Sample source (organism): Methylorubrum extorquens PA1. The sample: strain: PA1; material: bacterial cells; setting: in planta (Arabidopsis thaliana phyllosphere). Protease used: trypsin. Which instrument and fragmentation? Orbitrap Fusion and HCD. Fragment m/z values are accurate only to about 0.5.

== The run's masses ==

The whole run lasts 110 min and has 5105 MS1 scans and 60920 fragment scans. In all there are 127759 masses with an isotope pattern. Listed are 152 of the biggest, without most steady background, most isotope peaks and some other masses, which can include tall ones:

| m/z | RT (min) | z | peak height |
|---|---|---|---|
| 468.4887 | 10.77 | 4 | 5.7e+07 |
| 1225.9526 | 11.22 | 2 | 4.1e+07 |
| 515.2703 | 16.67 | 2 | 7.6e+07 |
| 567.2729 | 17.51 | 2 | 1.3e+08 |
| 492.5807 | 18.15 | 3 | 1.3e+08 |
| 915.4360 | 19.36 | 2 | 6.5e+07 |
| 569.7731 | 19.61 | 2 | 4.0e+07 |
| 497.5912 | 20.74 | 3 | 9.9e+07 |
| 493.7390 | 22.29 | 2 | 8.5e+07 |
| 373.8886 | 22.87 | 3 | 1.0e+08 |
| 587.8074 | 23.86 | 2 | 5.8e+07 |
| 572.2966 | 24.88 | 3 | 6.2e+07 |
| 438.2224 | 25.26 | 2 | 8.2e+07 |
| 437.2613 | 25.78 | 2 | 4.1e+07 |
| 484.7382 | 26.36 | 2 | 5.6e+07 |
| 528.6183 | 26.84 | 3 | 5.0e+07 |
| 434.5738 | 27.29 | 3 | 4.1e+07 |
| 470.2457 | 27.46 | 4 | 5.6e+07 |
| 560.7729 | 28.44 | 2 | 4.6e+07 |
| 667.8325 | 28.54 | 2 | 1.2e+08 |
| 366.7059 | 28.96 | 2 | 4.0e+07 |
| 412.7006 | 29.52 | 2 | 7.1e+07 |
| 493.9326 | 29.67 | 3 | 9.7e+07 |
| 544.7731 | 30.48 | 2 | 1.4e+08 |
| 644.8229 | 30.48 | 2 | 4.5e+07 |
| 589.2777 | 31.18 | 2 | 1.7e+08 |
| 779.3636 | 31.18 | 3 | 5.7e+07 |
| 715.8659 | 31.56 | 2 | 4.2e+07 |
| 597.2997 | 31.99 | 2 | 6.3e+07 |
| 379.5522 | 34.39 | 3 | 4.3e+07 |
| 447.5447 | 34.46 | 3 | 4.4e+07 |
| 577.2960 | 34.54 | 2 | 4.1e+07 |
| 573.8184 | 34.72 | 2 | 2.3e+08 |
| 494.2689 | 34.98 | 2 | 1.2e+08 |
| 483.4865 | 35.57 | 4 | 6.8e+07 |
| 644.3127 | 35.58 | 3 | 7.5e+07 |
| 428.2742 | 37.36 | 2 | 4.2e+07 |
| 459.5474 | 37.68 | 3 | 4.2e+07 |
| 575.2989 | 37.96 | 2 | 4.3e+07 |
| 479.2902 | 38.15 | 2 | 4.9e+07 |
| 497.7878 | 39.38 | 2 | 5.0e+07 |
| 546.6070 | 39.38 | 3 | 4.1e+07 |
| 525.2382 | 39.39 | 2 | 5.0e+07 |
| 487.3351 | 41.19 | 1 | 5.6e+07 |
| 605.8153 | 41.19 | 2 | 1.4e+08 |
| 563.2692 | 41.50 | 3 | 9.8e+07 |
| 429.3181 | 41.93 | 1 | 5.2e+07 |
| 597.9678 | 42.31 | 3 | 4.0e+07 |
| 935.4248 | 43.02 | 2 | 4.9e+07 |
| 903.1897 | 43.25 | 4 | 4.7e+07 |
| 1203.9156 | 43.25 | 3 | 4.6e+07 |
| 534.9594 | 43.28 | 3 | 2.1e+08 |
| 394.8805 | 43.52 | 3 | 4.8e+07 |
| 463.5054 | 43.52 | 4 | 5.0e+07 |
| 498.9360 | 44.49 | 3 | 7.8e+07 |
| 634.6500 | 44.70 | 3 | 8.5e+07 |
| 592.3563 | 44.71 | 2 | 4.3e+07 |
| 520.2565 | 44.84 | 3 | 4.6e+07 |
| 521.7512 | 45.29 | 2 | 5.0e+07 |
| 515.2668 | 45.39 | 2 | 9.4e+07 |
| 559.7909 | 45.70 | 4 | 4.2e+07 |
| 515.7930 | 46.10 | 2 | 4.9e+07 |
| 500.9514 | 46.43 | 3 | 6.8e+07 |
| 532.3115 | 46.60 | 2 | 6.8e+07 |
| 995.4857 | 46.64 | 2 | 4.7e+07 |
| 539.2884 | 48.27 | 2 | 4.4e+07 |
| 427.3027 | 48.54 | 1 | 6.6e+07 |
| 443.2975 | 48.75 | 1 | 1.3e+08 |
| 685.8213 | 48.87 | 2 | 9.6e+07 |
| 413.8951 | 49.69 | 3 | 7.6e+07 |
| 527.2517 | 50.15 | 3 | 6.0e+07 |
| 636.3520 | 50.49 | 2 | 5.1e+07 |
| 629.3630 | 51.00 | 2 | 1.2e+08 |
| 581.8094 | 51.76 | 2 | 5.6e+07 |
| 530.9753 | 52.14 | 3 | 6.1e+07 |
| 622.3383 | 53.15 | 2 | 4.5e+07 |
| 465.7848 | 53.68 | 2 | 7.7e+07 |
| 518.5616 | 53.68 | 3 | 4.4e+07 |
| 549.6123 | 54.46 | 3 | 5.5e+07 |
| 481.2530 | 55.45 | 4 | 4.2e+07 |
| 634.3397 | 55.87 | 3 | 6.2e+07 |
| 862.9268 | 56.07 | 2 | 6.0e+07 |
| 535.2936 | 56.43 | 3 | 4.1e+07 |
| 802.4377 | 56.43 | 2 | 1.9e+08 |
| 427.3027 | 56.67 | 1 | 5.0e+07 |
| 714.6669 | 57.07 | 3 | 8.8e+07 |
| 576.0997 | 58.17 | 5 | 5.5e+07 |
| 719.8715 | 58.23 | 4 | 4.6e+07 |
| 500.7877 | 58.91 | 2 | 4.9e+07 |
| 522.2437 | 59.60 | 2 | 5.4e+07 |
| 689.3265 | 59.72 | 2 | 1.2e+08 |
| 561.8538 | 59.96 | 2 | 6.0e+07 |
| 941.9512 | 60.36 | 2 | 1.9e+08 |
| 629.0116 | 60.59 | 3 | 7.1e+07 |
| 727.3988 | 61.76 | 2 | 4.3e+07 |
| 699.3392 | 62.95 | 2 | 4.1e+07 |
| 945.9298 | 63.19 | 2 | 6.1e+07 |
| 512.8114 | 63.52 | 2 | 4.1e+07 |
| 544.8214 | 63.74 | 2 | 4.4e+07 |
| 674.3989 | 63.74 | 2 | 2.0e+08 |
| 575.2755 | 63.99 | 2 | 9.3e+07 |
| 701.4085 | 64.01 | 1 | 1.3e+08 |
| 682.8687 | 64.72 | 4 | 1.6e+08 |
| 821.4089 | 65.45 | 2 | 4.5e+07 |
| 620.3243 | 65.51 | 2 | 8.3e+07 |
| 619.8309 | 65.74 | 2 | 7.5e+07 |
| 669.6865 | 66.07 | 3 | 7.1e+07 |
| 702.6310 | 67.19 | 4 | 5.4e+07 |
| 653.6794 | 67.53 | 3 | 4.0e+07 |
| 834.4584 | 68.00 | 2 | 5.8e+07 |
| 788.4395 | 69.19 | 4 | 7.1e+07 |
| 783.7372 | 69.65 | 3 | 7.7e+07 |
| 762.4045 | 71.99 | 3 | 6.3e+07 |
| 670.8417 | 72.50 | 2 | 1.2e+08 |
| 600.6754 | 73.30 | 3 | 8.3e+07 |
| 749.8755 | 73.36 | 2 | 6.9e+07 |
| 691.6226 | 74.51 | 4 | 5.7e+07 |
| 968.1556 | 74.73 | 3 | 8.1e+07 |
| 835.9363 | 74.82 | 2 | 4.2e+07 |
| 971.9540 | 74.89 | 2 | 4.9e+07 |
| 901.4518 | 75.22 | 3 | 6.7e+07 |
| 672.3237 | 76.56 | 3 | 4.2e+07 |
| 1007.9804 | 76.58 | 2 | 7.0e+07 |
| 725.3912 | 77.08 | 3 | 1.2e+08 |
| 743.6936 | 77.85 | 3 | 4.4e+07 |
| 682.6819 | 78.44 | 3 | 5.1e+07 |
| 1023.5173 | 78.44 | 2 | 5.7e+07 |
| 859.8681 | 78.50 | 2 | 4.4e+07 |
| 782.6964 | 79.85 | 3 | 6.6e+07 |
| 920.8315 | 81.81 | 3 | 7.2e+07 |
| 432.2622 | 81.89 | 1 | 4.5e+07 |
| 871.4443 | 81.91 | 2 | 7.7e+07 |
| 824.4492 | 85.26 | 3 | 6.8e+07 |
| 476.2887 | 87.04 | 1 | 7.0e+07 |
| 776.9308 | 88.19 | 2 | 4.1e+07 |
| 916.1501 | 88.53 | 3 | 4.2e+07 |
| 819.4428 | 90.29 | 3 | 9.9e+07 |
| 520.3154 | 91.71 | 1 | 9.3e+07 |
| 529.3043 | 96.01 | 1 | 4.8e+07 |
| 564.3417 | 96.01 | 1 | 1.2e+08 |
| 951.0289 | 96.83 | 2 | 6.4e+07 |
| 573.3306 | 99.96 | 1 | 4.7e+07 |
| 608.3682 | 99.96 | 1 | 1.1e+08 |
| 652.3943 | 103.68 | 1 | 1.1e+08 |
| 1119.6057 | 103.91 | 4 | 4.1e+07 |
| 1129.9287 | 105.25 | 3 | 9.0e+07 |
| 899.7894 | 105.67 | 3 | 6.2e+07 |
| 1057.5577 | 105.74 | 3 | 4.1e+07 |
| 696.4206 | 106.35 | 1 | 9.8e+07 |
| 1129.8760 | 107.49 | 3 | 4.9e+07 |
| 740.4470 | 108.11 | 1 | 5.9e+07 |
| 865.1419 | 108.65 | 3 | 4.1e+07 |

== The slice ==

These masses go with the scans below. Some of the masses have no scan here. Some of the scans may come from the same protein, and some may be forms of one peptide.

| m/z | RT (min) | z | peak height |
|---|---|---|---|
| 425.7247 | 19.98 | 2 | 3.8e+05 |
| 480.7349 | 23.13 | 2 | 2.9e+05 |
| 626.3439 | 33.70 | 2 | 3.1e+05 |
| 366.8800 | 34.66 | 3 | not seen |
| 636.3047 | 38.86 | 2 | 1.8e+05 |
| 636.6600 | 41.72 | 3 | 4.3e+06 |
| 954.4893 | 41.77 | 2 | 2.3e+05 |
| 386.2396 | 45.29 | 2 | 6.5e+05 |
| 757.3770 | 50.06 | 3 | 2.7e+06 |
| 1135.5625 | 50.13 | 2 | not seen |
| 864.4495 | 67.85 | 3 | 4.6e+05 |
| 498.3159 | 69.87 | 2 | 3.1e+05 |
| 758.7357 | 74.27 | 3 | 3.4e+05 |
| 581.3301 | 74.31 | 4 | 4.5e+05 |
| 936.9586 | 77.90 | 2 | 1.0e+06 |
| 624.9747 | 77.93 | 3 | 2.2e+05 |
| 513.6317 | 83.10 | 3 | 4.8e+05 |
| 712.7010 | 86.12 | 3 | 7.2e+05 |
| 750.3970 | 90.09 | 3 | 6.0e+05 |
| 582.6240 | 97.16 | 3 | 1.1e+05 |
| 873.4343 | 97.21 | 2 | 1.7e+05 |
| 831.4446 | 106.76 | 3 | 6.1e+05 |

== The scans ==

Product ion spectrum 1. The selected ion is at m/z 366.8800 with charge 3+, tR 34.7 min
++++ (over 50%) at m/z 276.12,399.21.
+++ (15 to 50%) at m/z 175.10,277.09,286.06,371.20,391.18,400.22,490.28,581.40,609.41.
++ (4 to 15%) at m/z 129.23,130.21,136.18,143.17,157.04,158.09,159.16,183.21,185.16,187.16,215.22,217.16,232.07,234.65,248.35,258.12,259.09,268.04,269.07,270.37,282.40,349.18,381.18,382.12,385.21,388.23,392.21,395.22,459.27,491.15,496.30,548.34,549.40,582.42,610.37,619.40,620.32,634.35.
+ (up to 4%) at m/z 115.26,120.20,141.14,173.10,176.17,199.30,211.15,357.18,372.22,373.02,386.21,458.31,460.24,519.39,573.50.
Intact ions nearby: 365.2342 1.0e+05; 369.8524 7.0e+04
Peak annotations: 175.10: y1 +R; 276.12: y2 +T; 391.18: y3 +D; 490.28: y4 +V; 286.06: b2 +ER; 399.21: b3 +L; 496.30: b4 +P; 609.41: b5 +I; 157.04: y1-H2O; 269.07: b2-NH3; 381.18: b3-H2O; 371.20: a3; 382.12: b3-H2O iso1; 392.21: y3 iso1; 400.22: b3 iso1; 491.15: y4 iso1; 610.37: b5 iso1
Candidates, best first:
1. ERLPIVDTR - 99%

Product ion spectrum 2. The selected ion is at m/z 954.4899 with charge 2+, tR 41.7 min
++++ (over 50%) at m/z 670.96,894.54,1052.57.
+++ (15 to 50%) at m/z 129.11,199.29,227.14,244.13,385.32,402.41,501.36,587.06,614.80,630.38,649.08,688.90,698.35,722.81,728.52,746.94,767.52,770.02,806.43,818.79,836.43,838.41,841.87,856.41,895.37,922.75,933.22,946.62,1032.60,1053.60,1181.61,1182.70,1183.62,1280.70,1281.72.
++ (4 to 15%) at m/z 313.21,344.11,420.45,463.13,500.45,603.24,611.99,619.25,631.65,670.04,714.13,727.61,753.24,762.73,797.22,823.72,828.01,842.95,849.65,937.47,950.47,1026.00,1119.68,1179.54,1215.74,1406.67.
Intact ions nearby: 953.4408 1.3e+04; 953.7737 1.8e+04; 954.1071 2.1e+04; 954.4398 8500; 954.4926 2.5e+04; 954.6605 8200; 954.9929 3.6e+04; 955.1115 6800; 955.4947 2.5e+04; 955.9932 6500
Peak annotations: 698.35: y6; 894.54: y8 +PV; 1052.57: y10 +GT; 1181.61: y11 +E; 1280.70: y12 +V; 762.73: y14++ +DK; 227.14: b2 +LI; 385.32: b4 +AS; 500.45: b5 +D; 727.61: b7 +KV; 856.41: b8 +E; 199.29: a2; 1182.70: a12; 895.37: y8 iso1; 1053.60: y10 iso1; 1281.72: y12 iso1
Candidates, best first:
1. LIASDKVEGTPVYDSTGR - 99%

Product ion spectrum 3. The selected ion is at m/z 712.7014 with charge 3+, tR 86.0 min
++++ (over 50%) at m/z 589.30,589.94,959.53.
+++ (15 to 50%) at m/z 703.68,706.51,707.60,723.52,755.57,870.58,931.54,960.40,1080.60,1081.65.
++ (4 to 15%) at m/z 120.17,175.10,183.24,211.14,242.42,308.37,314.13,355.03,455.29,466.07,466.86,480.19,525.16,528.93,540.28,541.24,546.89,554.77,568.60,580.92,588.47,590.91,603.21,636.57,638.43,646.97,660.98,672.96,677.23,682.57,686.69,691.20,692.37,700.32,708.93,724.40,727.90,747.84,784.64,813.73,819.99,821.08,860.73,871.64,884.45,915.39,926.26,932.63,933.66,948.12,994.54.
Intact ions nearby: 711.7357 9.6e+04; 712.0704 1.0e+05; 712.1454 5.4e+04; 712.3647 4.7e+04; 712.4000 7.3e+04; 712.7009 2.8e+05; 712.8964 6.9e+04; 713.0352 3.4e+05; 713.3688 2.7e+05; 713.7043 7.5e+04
Peak annotations: 636.57: y5; 723.52: y6 +S; 870.58: y7 +F; 1080.60: y9 +PL; 541.24: y9++; 589.30: y10++ +P; 784.64: y14++; 755.57: b7; 959.53: b9 +GF; 480.19: b9++; 528.93: b10++ +P; 707.60: b13++ +PLF; 706.51: y6-NH3; 682.57: y12-H2O++; 568.60: b11-H2O++; 455.29: b4-NH3 or y4-H2O; 120.17: imm. F; 724.40: y6 iso1; 871.64: y7 iso1; 960.40: b9 iso1
Candidates, best first:
1. DSLRPADGFPPLFSYNAIR - 90%

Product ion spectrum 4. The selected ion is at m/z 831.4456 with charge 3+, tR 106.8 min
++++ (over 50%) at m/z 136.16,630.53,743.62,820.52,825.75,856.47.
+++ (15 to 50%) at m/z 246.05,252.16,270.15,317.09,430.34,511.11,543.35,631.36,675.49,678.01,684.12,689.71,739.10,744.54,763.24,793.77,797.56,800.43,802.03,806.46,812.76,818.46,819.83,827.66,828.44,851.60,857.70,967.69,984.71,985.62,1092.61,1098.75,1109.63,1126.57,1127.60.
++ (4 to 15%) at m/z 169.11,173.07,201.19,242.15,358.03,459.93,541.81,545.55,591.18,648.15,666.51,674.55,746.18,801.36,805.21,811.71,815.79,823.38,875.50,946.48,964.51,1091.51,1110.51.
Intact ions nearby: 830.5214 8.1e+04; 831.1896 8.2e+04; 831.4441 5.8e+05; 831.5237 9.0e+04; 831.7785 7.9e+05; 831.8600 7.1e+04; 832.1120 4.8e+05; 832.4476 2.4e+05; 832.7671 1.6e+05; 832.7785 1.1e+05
Peak annotations: 246.05: y2 +AR; 317.09: y3 +A; 430.34: y4 +I; 543.35: y5 +L; 630.53: y6 +S; 743.62: y7 +L; 856.47: y8 +L; 984.71: y9 +Q; 684.12: y13++; 201.19: b2 +TV; 800.43: b7; 1126.57: b9 +YY; 648.15: b11++ +PA; 875.50: b15++; 946.48: b8-NH3; 825.75: precursor-H2O+++; 136.16: imm. Y; 631.36: y6 iso1; 744.54: y7 iso1; 801.36: b7 iso1; 985.62: y9 iso1
Candidates, best first:
1. TVQDNQNYYPATLQLLSLIAAR - 99%

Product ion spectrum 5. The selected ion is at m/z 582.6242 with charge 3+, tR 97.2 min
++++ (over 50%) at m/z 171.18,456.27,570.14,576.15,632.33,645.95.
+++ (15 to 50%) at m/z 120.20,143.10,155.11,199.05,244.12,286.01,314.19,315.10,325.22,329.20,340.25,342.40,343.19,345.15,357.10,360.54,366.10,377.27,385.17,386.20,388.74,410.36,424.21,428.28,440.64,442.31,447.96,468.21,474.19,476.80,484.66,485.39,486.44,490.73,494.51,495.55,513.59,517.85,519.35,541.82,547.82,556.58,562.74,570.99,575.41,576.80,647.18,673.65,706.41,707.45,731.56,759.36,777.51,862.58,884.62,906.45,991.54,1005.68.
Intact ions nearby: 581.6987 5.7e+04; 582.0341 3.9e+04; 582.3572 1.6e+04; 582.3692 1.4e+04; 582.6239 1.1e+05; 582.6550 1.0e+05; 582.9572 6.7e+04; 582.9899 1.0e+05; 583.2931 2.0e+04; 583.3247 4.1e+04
Peak annotations: 345.15: y3 +AVR; 474.19: y4 +E; 575.41: y5 +T; 706.41: y6 +M; 777.51: y7 +A; 906.45: y8 +E; 1005.68: y9 +V; 645.95: y12++ +PGM; 171.18: b2 +GL; 286.01: b3 +D; 357.10: b4 +A; 456.27: b5 +V; 485.39: b10++; 143.10: a2; 329.20: a4; 428.28: a5; 576.80: precursor-H2O+++; 707.45: y6 iso1
Candidates, best first:
1. GLDAVPGMVEAMTEAVR - 99%

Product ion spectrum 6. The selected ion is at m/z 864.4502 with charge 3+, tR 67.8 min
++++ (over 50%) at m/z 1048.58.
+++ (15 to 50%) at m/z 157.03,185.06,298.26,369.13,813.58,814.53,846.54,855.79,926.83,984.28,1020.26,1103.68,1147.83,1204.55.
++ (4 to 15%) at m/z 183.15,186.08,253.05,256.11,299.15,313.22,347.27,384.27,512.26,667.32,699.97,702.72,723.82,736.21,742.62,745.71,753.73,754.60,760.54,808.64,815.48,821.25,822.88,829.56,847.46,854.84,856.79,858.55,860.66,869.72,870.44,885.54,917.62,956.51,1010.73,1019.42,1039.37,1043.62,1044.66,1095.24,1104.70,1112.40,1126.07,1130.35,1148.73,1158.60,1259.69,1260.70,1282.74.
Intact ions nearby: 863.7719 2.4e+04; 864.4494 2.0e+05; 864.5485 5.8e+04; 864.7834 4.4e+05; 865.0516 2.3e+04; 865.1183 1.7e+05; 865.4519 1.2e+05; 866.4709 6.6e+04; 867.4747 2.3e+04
Peak annotations: 347.27: y3 +AEK; 814.53: y7; 885.54: y8 +A; 956.51: y9 +A; 1043.62: y10 +S; 1259.69: y12 +TD; 813.58: y15++ +TQH; 926.83: y17++ +IL; 984.28: y18++ +D; 1112.40: y21++ +QGA; 1147.83: y22++ +A; 1204.55: y23++ +L; 185.06: b2 +AL; 298.26: b3 +L; 369.13: b4 +A; 313.22: b7++ +QGA; 917.62: y17-H2O++; 157.03: a2; 858.55: precursor-H2O+++; 815.48: y7 iso1; 1044.66: y10 iso1
Candidates, best first:
1. ALLAQGADILTQHTDSAAPLQEAEK - 99%

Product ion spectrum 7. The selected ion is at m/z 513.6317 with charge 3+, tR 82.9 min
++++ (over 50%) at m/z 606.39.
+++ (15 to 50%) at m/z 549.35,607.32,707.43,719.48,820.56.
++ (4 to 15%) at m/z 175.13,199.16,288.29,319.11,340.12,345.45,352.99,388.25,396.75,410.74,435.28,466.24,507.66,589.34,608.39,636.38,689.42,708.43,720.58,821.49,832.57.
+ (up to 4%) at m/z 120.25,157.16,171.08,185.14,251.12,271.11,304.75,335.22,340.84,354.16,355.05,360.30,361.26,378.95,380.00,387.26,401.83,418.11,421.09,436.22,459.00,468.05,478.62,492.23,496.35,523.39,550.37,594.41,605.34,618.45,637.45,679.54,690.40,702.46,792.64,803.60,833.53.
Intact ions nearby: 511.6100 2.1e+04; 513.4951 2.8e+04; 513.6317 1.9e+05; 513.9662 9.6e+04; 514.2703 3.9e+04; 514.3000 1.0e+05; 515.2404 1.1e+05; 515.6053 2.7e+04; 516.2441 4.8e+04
Peak annotations: 175.13: y1 +R; 288.29: y2 +L; 435.28: y3 +F; 549.35: y4 +N; 606.39: y5 +G; 719.48: y6 +L; 832.57: y7 +L; 466.24: b4; 523.39: b5 +G; 636.38: b6 +L; 707.43: b7 +A; 820.56: b8 +L; 410.74: b8++; 157.16: y1-H2O; 589.34: y5-NH3; 702.46: y6-NH3; 335.22: b3-H2O; 689.42: b7-H2O; 436.22: y3 iso1; 550.37: y4 iso1; 607.32: y5 iso1; 637.45: b6 iso1; 708.43: b7 iso1; 720.58: y6 iso1; 821.49: b8 iso1; 833.53: y7 iso1
Candidates, best first:
1. SQHLGLALLGNFLR - 99%

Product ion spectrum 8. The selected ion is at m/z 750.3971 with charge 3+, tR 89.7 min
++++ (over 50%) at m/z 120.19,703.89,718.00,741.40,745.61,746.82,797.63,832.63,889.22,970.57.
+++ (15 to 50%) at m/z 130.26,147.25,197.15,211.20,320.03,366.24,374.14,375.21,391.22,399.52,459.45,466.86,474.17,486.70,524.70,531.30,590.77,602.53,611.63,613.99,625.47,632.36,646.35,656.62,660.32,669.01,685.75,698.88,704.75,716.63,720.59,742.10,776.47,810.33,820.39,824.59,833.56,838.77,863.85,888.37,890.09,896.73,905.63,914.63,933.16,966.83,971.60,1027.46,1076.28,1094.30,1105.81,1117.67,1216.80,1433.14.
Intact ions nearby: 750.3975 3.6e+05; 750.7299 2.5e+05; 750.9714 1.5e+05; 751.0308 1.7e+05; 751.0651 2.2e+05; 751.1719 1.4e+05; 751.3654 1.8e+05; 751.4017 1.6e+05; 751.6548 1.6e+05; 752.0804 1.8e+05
Peak annotations: 147.25: y1 +K; 391.22: y3 +PF; 625.47: y5 +YA; 590.77: y10++; 703.89: y13++ +AGV; 832.63: y15++ +AW; 889.22: y16++ +L; 970.57: y17++ +Y; 1027.46: y18++ +L; 197.15: b2 +VP; 914.63: b8; 120.19: imm. F
Candidates, best first:
1. VPLYLAWAGVGRPEDYAPFK - 99%

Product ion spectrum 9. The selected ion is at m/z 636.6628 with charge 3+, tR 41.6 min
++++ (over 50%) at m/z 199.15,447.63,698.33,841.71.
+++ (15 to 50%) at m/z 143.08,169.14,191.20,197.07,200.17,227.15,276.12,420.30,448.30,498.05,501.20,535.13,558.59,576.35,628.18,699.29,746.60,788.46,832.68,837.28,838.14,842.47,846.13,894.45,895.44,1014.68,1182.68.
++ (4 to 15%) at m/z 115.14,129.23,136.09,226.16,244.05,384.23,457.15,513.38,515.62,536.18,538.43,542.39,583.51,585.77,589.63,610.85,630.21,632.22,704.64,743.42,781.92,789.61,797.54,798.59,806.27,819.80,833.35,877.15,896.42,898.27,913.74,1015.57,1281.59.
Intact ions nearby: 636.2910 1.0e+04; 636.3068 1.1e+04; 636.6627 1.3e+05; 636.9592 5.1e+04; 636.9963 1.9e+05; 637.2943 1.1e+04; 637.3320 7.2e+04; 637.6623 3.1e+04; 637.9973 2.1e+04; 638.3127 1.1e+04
Same neutral mass as scan 2, in a different charge state and at about the same time. The peaks in common include that scan's b2, y6 and y8.
Peak annotations: 420.30: y4; 535.13: y5 +D; 698.33: y6 +Y; 894.45: y8 +PV; 447.63: y8++; 806.27: y15++; 841.71: y16++ +A; 898.27: y17++ +I; 227.15: b2 +LI; 628.18: b6; 457.15: b9++ +VEG; 1014.68: b10 +T; 788.46: b15++; 199.15: a2; 797.54: y7 or y15-NH3++; 136.09: imm. Y; 536.18: y5 iso1; 699.29: y6 iso1; 895.44: y8 iso1; 1015.57: b10 iso1
Candidates, best first:
1. LIASDKVEGTPVYDSTGR - 99%

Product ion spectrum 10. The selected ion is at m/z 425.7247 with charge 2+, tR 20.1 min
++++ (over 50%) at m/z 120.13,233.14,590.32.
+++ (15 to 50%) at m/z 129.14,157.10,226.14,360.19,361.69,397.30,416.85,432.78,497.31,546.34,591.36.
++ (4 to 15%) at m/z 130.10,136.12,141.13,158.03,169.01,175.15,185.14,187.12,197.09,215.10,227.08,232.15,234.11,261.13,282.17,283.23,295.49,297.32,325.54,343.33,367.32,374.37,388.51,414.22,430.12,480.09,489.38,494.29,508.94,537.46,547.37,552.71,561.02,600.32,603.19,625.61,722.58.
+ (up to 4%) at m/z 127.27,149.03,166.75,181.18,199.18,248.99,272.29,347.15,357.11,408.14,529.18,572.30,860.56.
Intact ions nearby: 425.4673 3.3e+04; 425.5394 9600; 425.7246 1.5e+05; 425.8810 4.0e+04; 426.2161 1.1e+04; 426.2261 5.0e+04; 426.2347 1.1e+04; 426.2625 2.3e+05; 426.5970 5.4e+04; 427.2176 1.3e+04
Peak annotations: 175.15: y1 +R; 232.15: y2 +G; 360.19: y3 +Q; 489.38: y4 +E; 590.32: y5 +T; 261.13: b2 +FI; 157.10: y1-H2O; 215.10: y2-NH3; 572.30: y5-H2O; 233.14: a2; 343.33: y6-H2O++ or y3-NH3; 416.85: precursor-H2O++; 591.36: y5 iso1
Candidates, best first:
1. FITEQGR - 80%

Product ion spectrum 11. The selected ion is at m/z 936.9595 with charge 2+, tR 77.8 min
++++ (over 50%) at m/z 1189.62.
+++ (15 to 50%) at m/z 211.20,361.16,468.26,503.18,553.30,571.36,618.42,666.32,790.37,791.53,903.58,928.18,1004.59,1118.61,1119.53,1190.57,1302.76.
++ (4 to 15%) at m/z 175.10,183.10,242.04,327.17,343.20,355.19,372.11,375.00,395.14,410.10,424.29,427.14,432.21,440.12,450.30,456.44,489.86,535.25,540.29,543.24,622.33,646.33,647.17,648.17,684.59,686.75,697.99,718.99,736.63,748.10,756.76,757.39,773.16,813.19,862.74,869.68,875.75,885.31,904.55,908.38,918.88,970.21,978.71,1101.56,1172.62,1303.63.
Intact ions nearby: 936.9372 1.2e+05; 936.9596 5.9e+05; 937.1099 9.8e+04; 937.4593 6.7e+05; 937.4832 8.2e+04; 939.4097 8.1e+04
Peak annotations: 175.10: y1 +R; 432.21: y3 +AW; 618.42: y5 +DA; 790.37: y7 +GD; 903.58: y8 +L; 1004.59: y9 +T; 1118.61: y10 +N; 1189.62: y11 +A; 1302.76: y12 +L; 571.36: b6; 1101.56: y10-NH3; 1172.62: y11-NH3; 343.20: b4-H2O; 440.12: b5-H2O; 553.30: b6-H2O; 361.16: b4 or y2; 928.18: precursor-H2O++; 791.53: y7 iso1; 904.55: y8 iso1; 1119.53: y10 iso1; 1190.57: y11 iso1; 1303.63: y12 iso1
Candidates, best first:
1. TDSGPLLANTLGDDAAWR - 99%

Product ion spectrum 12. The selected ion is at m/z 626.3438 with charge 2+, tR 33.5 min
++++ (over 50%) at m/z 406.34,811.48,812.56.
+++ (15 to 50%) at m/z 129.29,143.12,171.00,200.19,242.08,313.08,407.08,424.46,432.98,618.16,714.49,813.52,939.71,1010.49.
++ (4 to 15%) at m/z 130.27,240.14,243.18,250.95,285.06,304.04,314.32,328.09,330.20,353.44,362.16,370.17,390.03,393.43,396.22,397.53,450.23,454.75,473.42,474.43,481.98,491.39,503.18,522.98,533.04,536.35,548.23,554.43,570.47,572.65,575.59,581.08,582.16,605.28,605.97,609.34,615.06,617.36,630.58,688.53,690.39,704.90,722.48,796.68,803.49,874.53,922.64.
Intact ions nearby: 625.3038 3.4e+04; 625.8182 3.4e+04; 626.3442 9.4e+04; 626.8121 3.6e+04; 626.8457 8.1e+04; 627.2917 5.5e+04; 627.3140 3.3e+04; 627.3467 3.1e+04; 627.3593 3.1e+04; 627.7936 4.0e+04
Peak annotations: 473.42: y4; 714.49: y7 +PGS; 811.48: y8 +P; 406.34: y8++; 1010.49: y10 +AQ; 171.00: b2 +GI; 242.08: b3 +A; 313.08: b4 +A; 874.53: b10-H2O; 143.12: a2; 285.06: a4; 812.56: y8 iso1
Candidates, best first:
1. GIAAQPPGSIQGR - 99%

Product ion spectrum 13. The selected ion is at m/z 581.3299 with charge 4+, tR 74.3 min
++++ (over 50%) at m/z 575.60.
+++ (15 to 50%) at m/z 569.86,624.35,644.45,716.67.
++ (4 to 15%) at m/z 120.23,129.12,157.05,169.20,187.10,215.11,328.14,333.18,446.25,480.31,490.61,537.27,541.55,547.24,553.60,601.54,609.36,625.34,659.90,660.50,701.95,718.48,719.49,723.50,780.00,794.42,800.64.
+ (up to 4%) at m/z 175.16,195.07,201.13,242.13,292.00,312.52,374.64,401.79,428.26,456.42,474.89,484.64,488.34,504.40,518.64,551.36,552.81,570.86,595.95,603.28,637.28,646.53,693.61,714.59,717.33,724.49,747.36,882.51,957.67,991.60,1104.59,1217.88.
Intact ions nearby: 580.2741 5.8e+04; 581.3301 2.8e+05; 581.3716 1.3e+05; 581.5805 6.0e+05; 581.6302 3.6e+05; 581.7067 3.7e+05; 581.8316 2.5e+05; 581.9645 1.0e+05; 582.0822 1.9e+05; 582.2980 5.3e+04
Peak annotations: 175.16: y1 +R; 333.18: y3 +SA; 480.31: y4 +F; 537.27: y5 +G; 624.35: y6 +S; 723.50: y7 +V; 794.42: y8 +A; 446.25: y9++ +P; 215.11: b2 +TI; 718.48: b6; 716.67: b13++; 800.64: b15++ +PA; 991.60: b9-H2O; 187.10: a2; 120.23: imm. F; 625.34: y6 iso1; 719.49: b6 iso1; 724.49: y7 iso1
Candidates, best first:
1. TILFKDPHGPVLLPAVSGFSAR - 99%

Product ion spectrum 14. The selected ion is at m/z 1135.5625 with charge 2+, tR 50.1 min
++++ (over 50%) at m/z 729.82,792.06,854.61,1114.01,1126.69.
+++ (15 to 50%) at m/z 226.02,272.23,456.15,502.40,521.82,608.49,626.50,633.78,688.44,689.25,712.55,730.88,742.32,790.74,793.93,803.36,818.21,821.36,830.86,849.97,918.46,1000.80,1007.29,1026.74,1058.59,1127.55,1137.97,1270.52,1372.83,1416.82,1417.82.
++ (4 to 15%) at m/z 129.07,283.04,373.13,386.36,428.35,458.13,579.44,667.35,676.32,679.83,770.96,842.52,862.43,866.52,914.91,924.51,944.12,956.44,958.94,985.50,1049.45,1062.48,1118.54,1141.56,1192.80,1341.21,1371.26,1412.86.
Peak annotations: 272.23: y2 +PR; 502.40: y4 +ET; 1416.82: y14; 944.12: y18++; 626.50: b6; 854.61: b8 +LD; 608.49: b6-H2O; 1126.69: precursor-H2O++; 1417.82: y14 iso1
Candidates, best first:
1. KPGTLELDPTSGEGVATDETPR - 90%

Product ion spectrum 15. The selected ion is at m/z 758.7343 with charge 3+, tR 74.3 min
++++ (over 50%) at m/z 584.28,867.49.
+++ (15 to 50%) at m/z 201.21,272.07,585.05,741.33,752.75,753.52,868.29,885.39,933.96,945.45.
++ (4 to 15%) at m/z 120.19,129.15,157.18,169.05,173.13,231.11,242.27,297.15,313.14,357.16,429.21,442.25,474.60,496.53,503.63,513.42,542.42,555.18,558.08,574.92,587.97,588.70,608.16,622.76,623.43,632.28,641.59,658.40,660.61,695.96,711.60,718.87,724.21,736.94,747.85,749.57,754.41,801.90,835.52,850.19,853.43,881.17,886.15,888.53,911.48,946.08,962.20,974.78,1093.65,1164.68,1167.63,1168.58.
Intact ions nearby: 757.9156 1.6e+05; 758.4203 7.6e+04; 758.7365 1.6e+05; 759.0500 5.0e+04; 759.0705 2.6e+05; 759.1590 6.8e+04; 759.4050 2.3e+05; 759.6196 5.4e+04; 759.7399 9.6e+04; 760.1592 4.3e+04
Peak annotations: 658.40: y6; 885.39: y9 +GAV; 1093.65: y11 +AH; 1164.68: y12 +A; 867.49: y17++; 945.45: y19++ +GV; 201.21: b2 +AE; 272.07: b3 +A; 724.21: b15++; 157.18: y1-H2O; 357.16: a4; 173.13: a2 or y3++; 442.25: y4 or b5; 752.75: precursor-H2O+++
Candidates, best first:
1. AEAIGVPMDLIAAHGAVSEPVAR - 99%

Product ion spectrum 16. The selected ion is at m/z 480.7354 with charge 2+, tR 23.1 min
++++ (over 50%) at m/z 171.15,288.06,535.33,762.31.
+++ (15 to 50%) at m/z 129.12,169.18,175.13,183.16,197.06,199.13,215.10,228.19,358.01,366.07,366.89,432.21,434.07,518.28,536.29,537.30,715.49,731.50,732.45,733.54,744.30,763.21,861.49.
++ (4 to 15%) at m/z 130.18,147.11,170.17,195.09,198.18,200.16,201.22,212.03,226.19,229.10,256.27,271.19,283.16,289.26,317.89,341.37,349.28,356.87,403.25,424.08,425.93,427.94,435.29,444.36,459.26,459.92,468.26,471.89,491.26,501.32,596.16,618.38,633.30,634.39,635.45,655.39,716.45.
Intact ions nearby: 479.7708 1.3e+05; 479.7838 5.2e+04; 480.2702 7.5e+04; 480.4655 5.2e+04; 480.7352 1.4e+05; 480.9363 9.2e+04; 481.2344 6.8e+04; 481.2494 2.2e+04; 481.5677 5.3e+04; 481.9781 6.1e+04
Peak annotations: 175.13: y1 +R; 288.06: y2 +L; 403.25: y3 +D; 518.28: y4 +D; 633.30: y5 +D; 762.31: y6 +E; 861.49: y7 +V; 199.13: b2 +VV; 271.19: y2-NH3; 744.30: y6-H2O; 171.15: a2; 471.89: precursor-H2O++; 763.21: y6 iso1
Candidates, best first:
1. VVEDDDLR - 99%

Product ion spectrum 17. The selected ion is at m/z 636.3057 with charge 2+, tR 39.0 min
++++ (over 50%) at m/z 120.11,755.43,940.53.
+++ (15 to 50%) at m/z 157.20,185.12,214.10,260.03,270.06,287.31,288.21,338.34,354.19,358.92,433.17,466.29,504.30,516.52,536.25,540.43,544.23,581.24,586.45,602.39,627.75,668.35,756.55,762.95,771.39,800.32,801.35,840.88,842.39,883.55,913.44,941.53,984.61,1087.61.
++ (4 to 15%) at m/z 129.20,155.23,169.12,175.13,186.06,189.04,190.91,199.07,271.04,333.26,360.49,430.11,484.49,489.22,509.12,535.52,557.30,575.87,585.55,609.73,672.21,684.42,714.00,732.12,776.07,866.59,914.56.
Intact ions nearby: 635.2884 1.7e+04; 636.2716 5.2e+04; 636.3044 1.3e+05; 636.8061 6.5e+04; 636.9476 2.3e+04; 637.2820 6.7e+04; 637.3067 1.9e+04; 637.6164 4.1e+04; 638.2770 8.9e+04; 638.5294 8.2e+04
Peak annotations: 175.13: y1 +R; 338.34: y2 +Y; 466.29: y3 +Q; 581.24: y4 +D; 668.35: y5 +S; 755.43: y6 +S; 883.55: y7 +Q; 940.53: y8 +G; 1087.61: y9 +F; 544.23: y9++; 185.12: b2 +LA; 586.45: b6-H2O; 157.20: a2 or y1-H2O; 627.75: precursor-H2O++; 120.11: imm. F; 756.55: y6 iso1; 941.53: y8 iso1
Candidates, best first:
1. LAFGQSSDQYR - 99%

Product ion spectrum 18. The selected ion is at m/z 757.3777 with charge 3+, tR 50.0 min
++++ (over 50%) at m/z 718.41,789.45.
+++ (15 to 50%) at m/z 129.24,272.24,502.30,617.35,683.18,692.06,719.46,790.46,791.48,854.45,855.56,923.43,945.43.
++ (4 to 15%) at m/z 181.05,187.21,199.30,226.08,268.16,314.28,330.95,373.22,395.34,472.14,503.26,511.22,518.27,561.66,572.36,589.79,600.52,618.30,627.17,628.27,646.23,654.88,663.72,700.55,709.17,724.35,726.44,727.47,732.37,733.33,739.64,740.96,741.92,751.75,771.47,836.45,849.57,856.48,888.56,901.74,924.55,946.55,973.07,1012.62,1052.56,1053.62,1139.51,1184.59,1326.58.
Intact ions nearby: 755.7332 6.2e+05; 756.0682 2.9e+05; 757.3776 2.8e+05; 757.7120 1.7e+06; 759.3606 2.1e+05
Same neutral mass as scan 14, at another charge and at about the same time. Shared peaks include that scan's b8, y2 and y4.
Peak annotations: 272.24: y2 +PR; 373.22: y3 +T; 187.21: y3++; 502.30: y4 +E; 617.35: y5 +D; 718.41: y6 +T; 789.45: y7 +A; 395.34: y7++; 888.56: y8 +V; 945.43: y9 +G; 709.17: y14++; 226.08: b2 +KP; 739.64: b7; 854.45: b8 +D; 1052.56: b10 +PT; 1139.51: b11 +S; 663.72: b13++ +GE; 692.06: b14++ +G; 771.47: y7-H2O; 836.45: b8-H2O; 589.79: b12-H2O++; 732.37: b15-H2O++; 751.75: precursor-H2O+++; 503.26: y4 iso1; 618.30: y5 iso1; 719.46: y6 iso1; 790.46: y7 iso1; 855.56: b8 iso1; 946.55: y9 iso1; 1053.62: b10 iso1
Candidates, best first:
1. KPGTLELDPTSGEGVATDETPR - 99%

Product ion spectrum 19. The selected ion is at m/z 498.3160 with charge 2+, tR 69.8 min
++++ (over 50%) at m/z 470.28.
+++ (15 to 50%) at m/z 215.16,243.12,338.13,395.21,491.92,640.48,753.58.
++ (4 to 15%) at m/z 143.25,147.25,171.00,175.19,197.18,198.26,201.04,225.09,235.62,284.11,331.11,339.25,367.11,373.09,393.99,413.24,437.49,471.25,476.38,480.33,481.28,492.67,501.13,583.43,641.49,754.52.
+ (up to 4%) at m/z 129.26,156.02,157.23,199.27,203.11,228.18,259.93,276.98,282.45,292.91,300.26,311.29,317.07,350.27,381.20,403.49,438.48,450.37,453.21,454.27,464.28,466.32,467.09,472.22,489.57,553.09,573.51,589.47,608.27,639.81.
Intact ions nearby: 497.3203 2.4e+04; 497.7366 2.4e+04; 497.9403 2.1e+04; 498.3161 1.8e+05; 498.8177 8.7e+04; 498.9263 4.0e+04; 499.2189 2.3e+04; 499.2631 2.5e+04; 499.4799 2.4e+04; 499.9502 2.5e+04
Peak annotations: 175.19: y1 +R; 470.28: y4 +PVV; 583.43: y5 +I; 640.48: y6 +G; 753.58: y7 +L; 243.12: b2 +EL; 413.24: b4 +LG; 225.09: b2-H2O; 338.13: b3-H2O; 395.21: b4-H2O; 215.16: a2; 471.25: y4 iso1; 641.49: y6 iso1; 754.52: y7 iso1
Candidates, best first:
1. ELLGIPVVR - 99%

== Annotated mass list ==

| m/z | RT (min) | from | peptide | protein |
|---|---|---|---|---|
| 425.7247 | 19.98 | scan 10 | FITEQGR (uncertain) | cellulase (A0A2N9AVD0), if the peptide is right |
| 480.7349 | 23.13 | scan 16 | VVEDDDLR | Glycosyl transferase group 1 (B7KQI7) |
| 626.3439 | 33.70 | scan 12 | GIAAQPPGSIQGR | ppc |
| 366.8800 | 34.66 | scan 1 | ERLPIVDTR | cellulase (A0A2N9AVD0) |
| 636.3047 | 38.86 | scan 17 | LAFGQSSDQYR | Basic membrane lipoprotein (A0A2N9AU67) |
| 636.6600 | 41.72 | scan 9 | LIASDKVEGTPVYDSTGR | PRC-barrel domain-containing protein (A0A1S1P1B0) |
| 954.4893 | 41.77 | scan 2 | LIASDKVEGTPVYDSTGR | PRC-barrel domain-containing protein (A0A1S1P1B0) |
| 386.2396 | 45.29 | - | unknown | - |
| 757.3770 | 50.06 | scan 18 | KPGTLELDPTSGEGVATDETPR | PRC-barrel domain-containing protein (A0A1S1P1B0) |
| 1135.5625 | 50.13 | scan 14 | KPGTLELDPTSGEGVATDETPR | PRC-barrel domain-containing protein (A0A1S1P1B0) |
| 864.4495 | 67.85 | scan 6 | ALLAQGADILTQHTDSAAPLQEAEK | Basic membrane lipoprotein (A0A2N9AU67) |
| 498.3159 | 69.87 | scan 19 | ELLGIPVVR | ppc |
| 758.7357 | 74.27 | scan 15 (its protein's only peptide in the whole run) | AEAIGVPMDLIAAHGAVSEPVAR | Damage-inducible protein CinA (A0A1S1P9S6) (rests on one peptide) |
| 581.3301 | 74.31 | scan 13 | TILFKDPHGPVLLPAVSGFSAR | cellulase (A0A2N9AVD0) |
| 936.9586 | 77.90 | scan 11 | TDSGPLLANTLGDDAAWR | cellulase (A0A2N9AVD0) |
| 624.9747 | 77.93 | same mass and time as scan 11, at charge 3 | TDSGPLLANTLGDDAAWR | cellulase (A0A2N9AVD0) |
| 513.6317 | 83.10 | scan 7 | SQHLGLALLGNFLR | hisH |
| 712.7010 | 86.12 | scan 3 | DSLRPADGFPPLFSYNAIR | cellulase (A0A2N9AVD0) |
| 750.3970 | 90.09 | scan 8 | VPLYLAWAGVGRPEDYAPFK | cellulase (A0A2N9AVD0) |
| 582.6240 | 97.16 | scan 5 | GLDAVPGMVEAMTEAVR | hisH |
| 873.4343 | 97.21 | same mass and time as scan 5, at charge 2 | GLDAVPGMVEAMTEAVR | hisH |
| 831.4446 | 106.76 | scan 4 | TVQDNQNYYPATLQLLSLIAAR | cellulase (A0A2N9AVD0) |

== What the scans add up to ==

- Scans 1, 3, 4, 8, 11 and 13: 6 peptides of cellulase (TK0001_4697, A0A2N9AVD0, Methylorubrum extorquens). These scans cover residues 95-112, 230-251, 311-349, 358-366 and 401-422 of its 431 residues. Scan 10 may belong here too.
- Scans 2, 9, 14 and 18: 2 peptides of PRC-barrel domain-containing protein (BK022_22635, A0A1S1P1B0, Methylorubrum extorquens). These scans cover residues 13-52 of its 146 residues.
- Scans 5 and 7: 2 peptides of Imidazole glycerol phosphate synthase subunit HisH (hisH, A0A2N9ARJ9, Methylorubrum extorquens). These scans cover residues 233-249 and 371-384 of its 387 residues.
- Scans 6 and 17: 2 peptides of Basic membrane lipoprotein (TK0001_4269, A0A2N9AU67, Methylorubrum extorquens). These scans cover residues 273-297 and 301-311 of its 426 residues.
- Scans 12 and 19: 2 peptides of Phosphoenolpyruvate carboxylase (ppc, A0A1S1P929, Methylorubrum extorquens). These scans cover residues 552-560 and 630-642 of its 922 residues.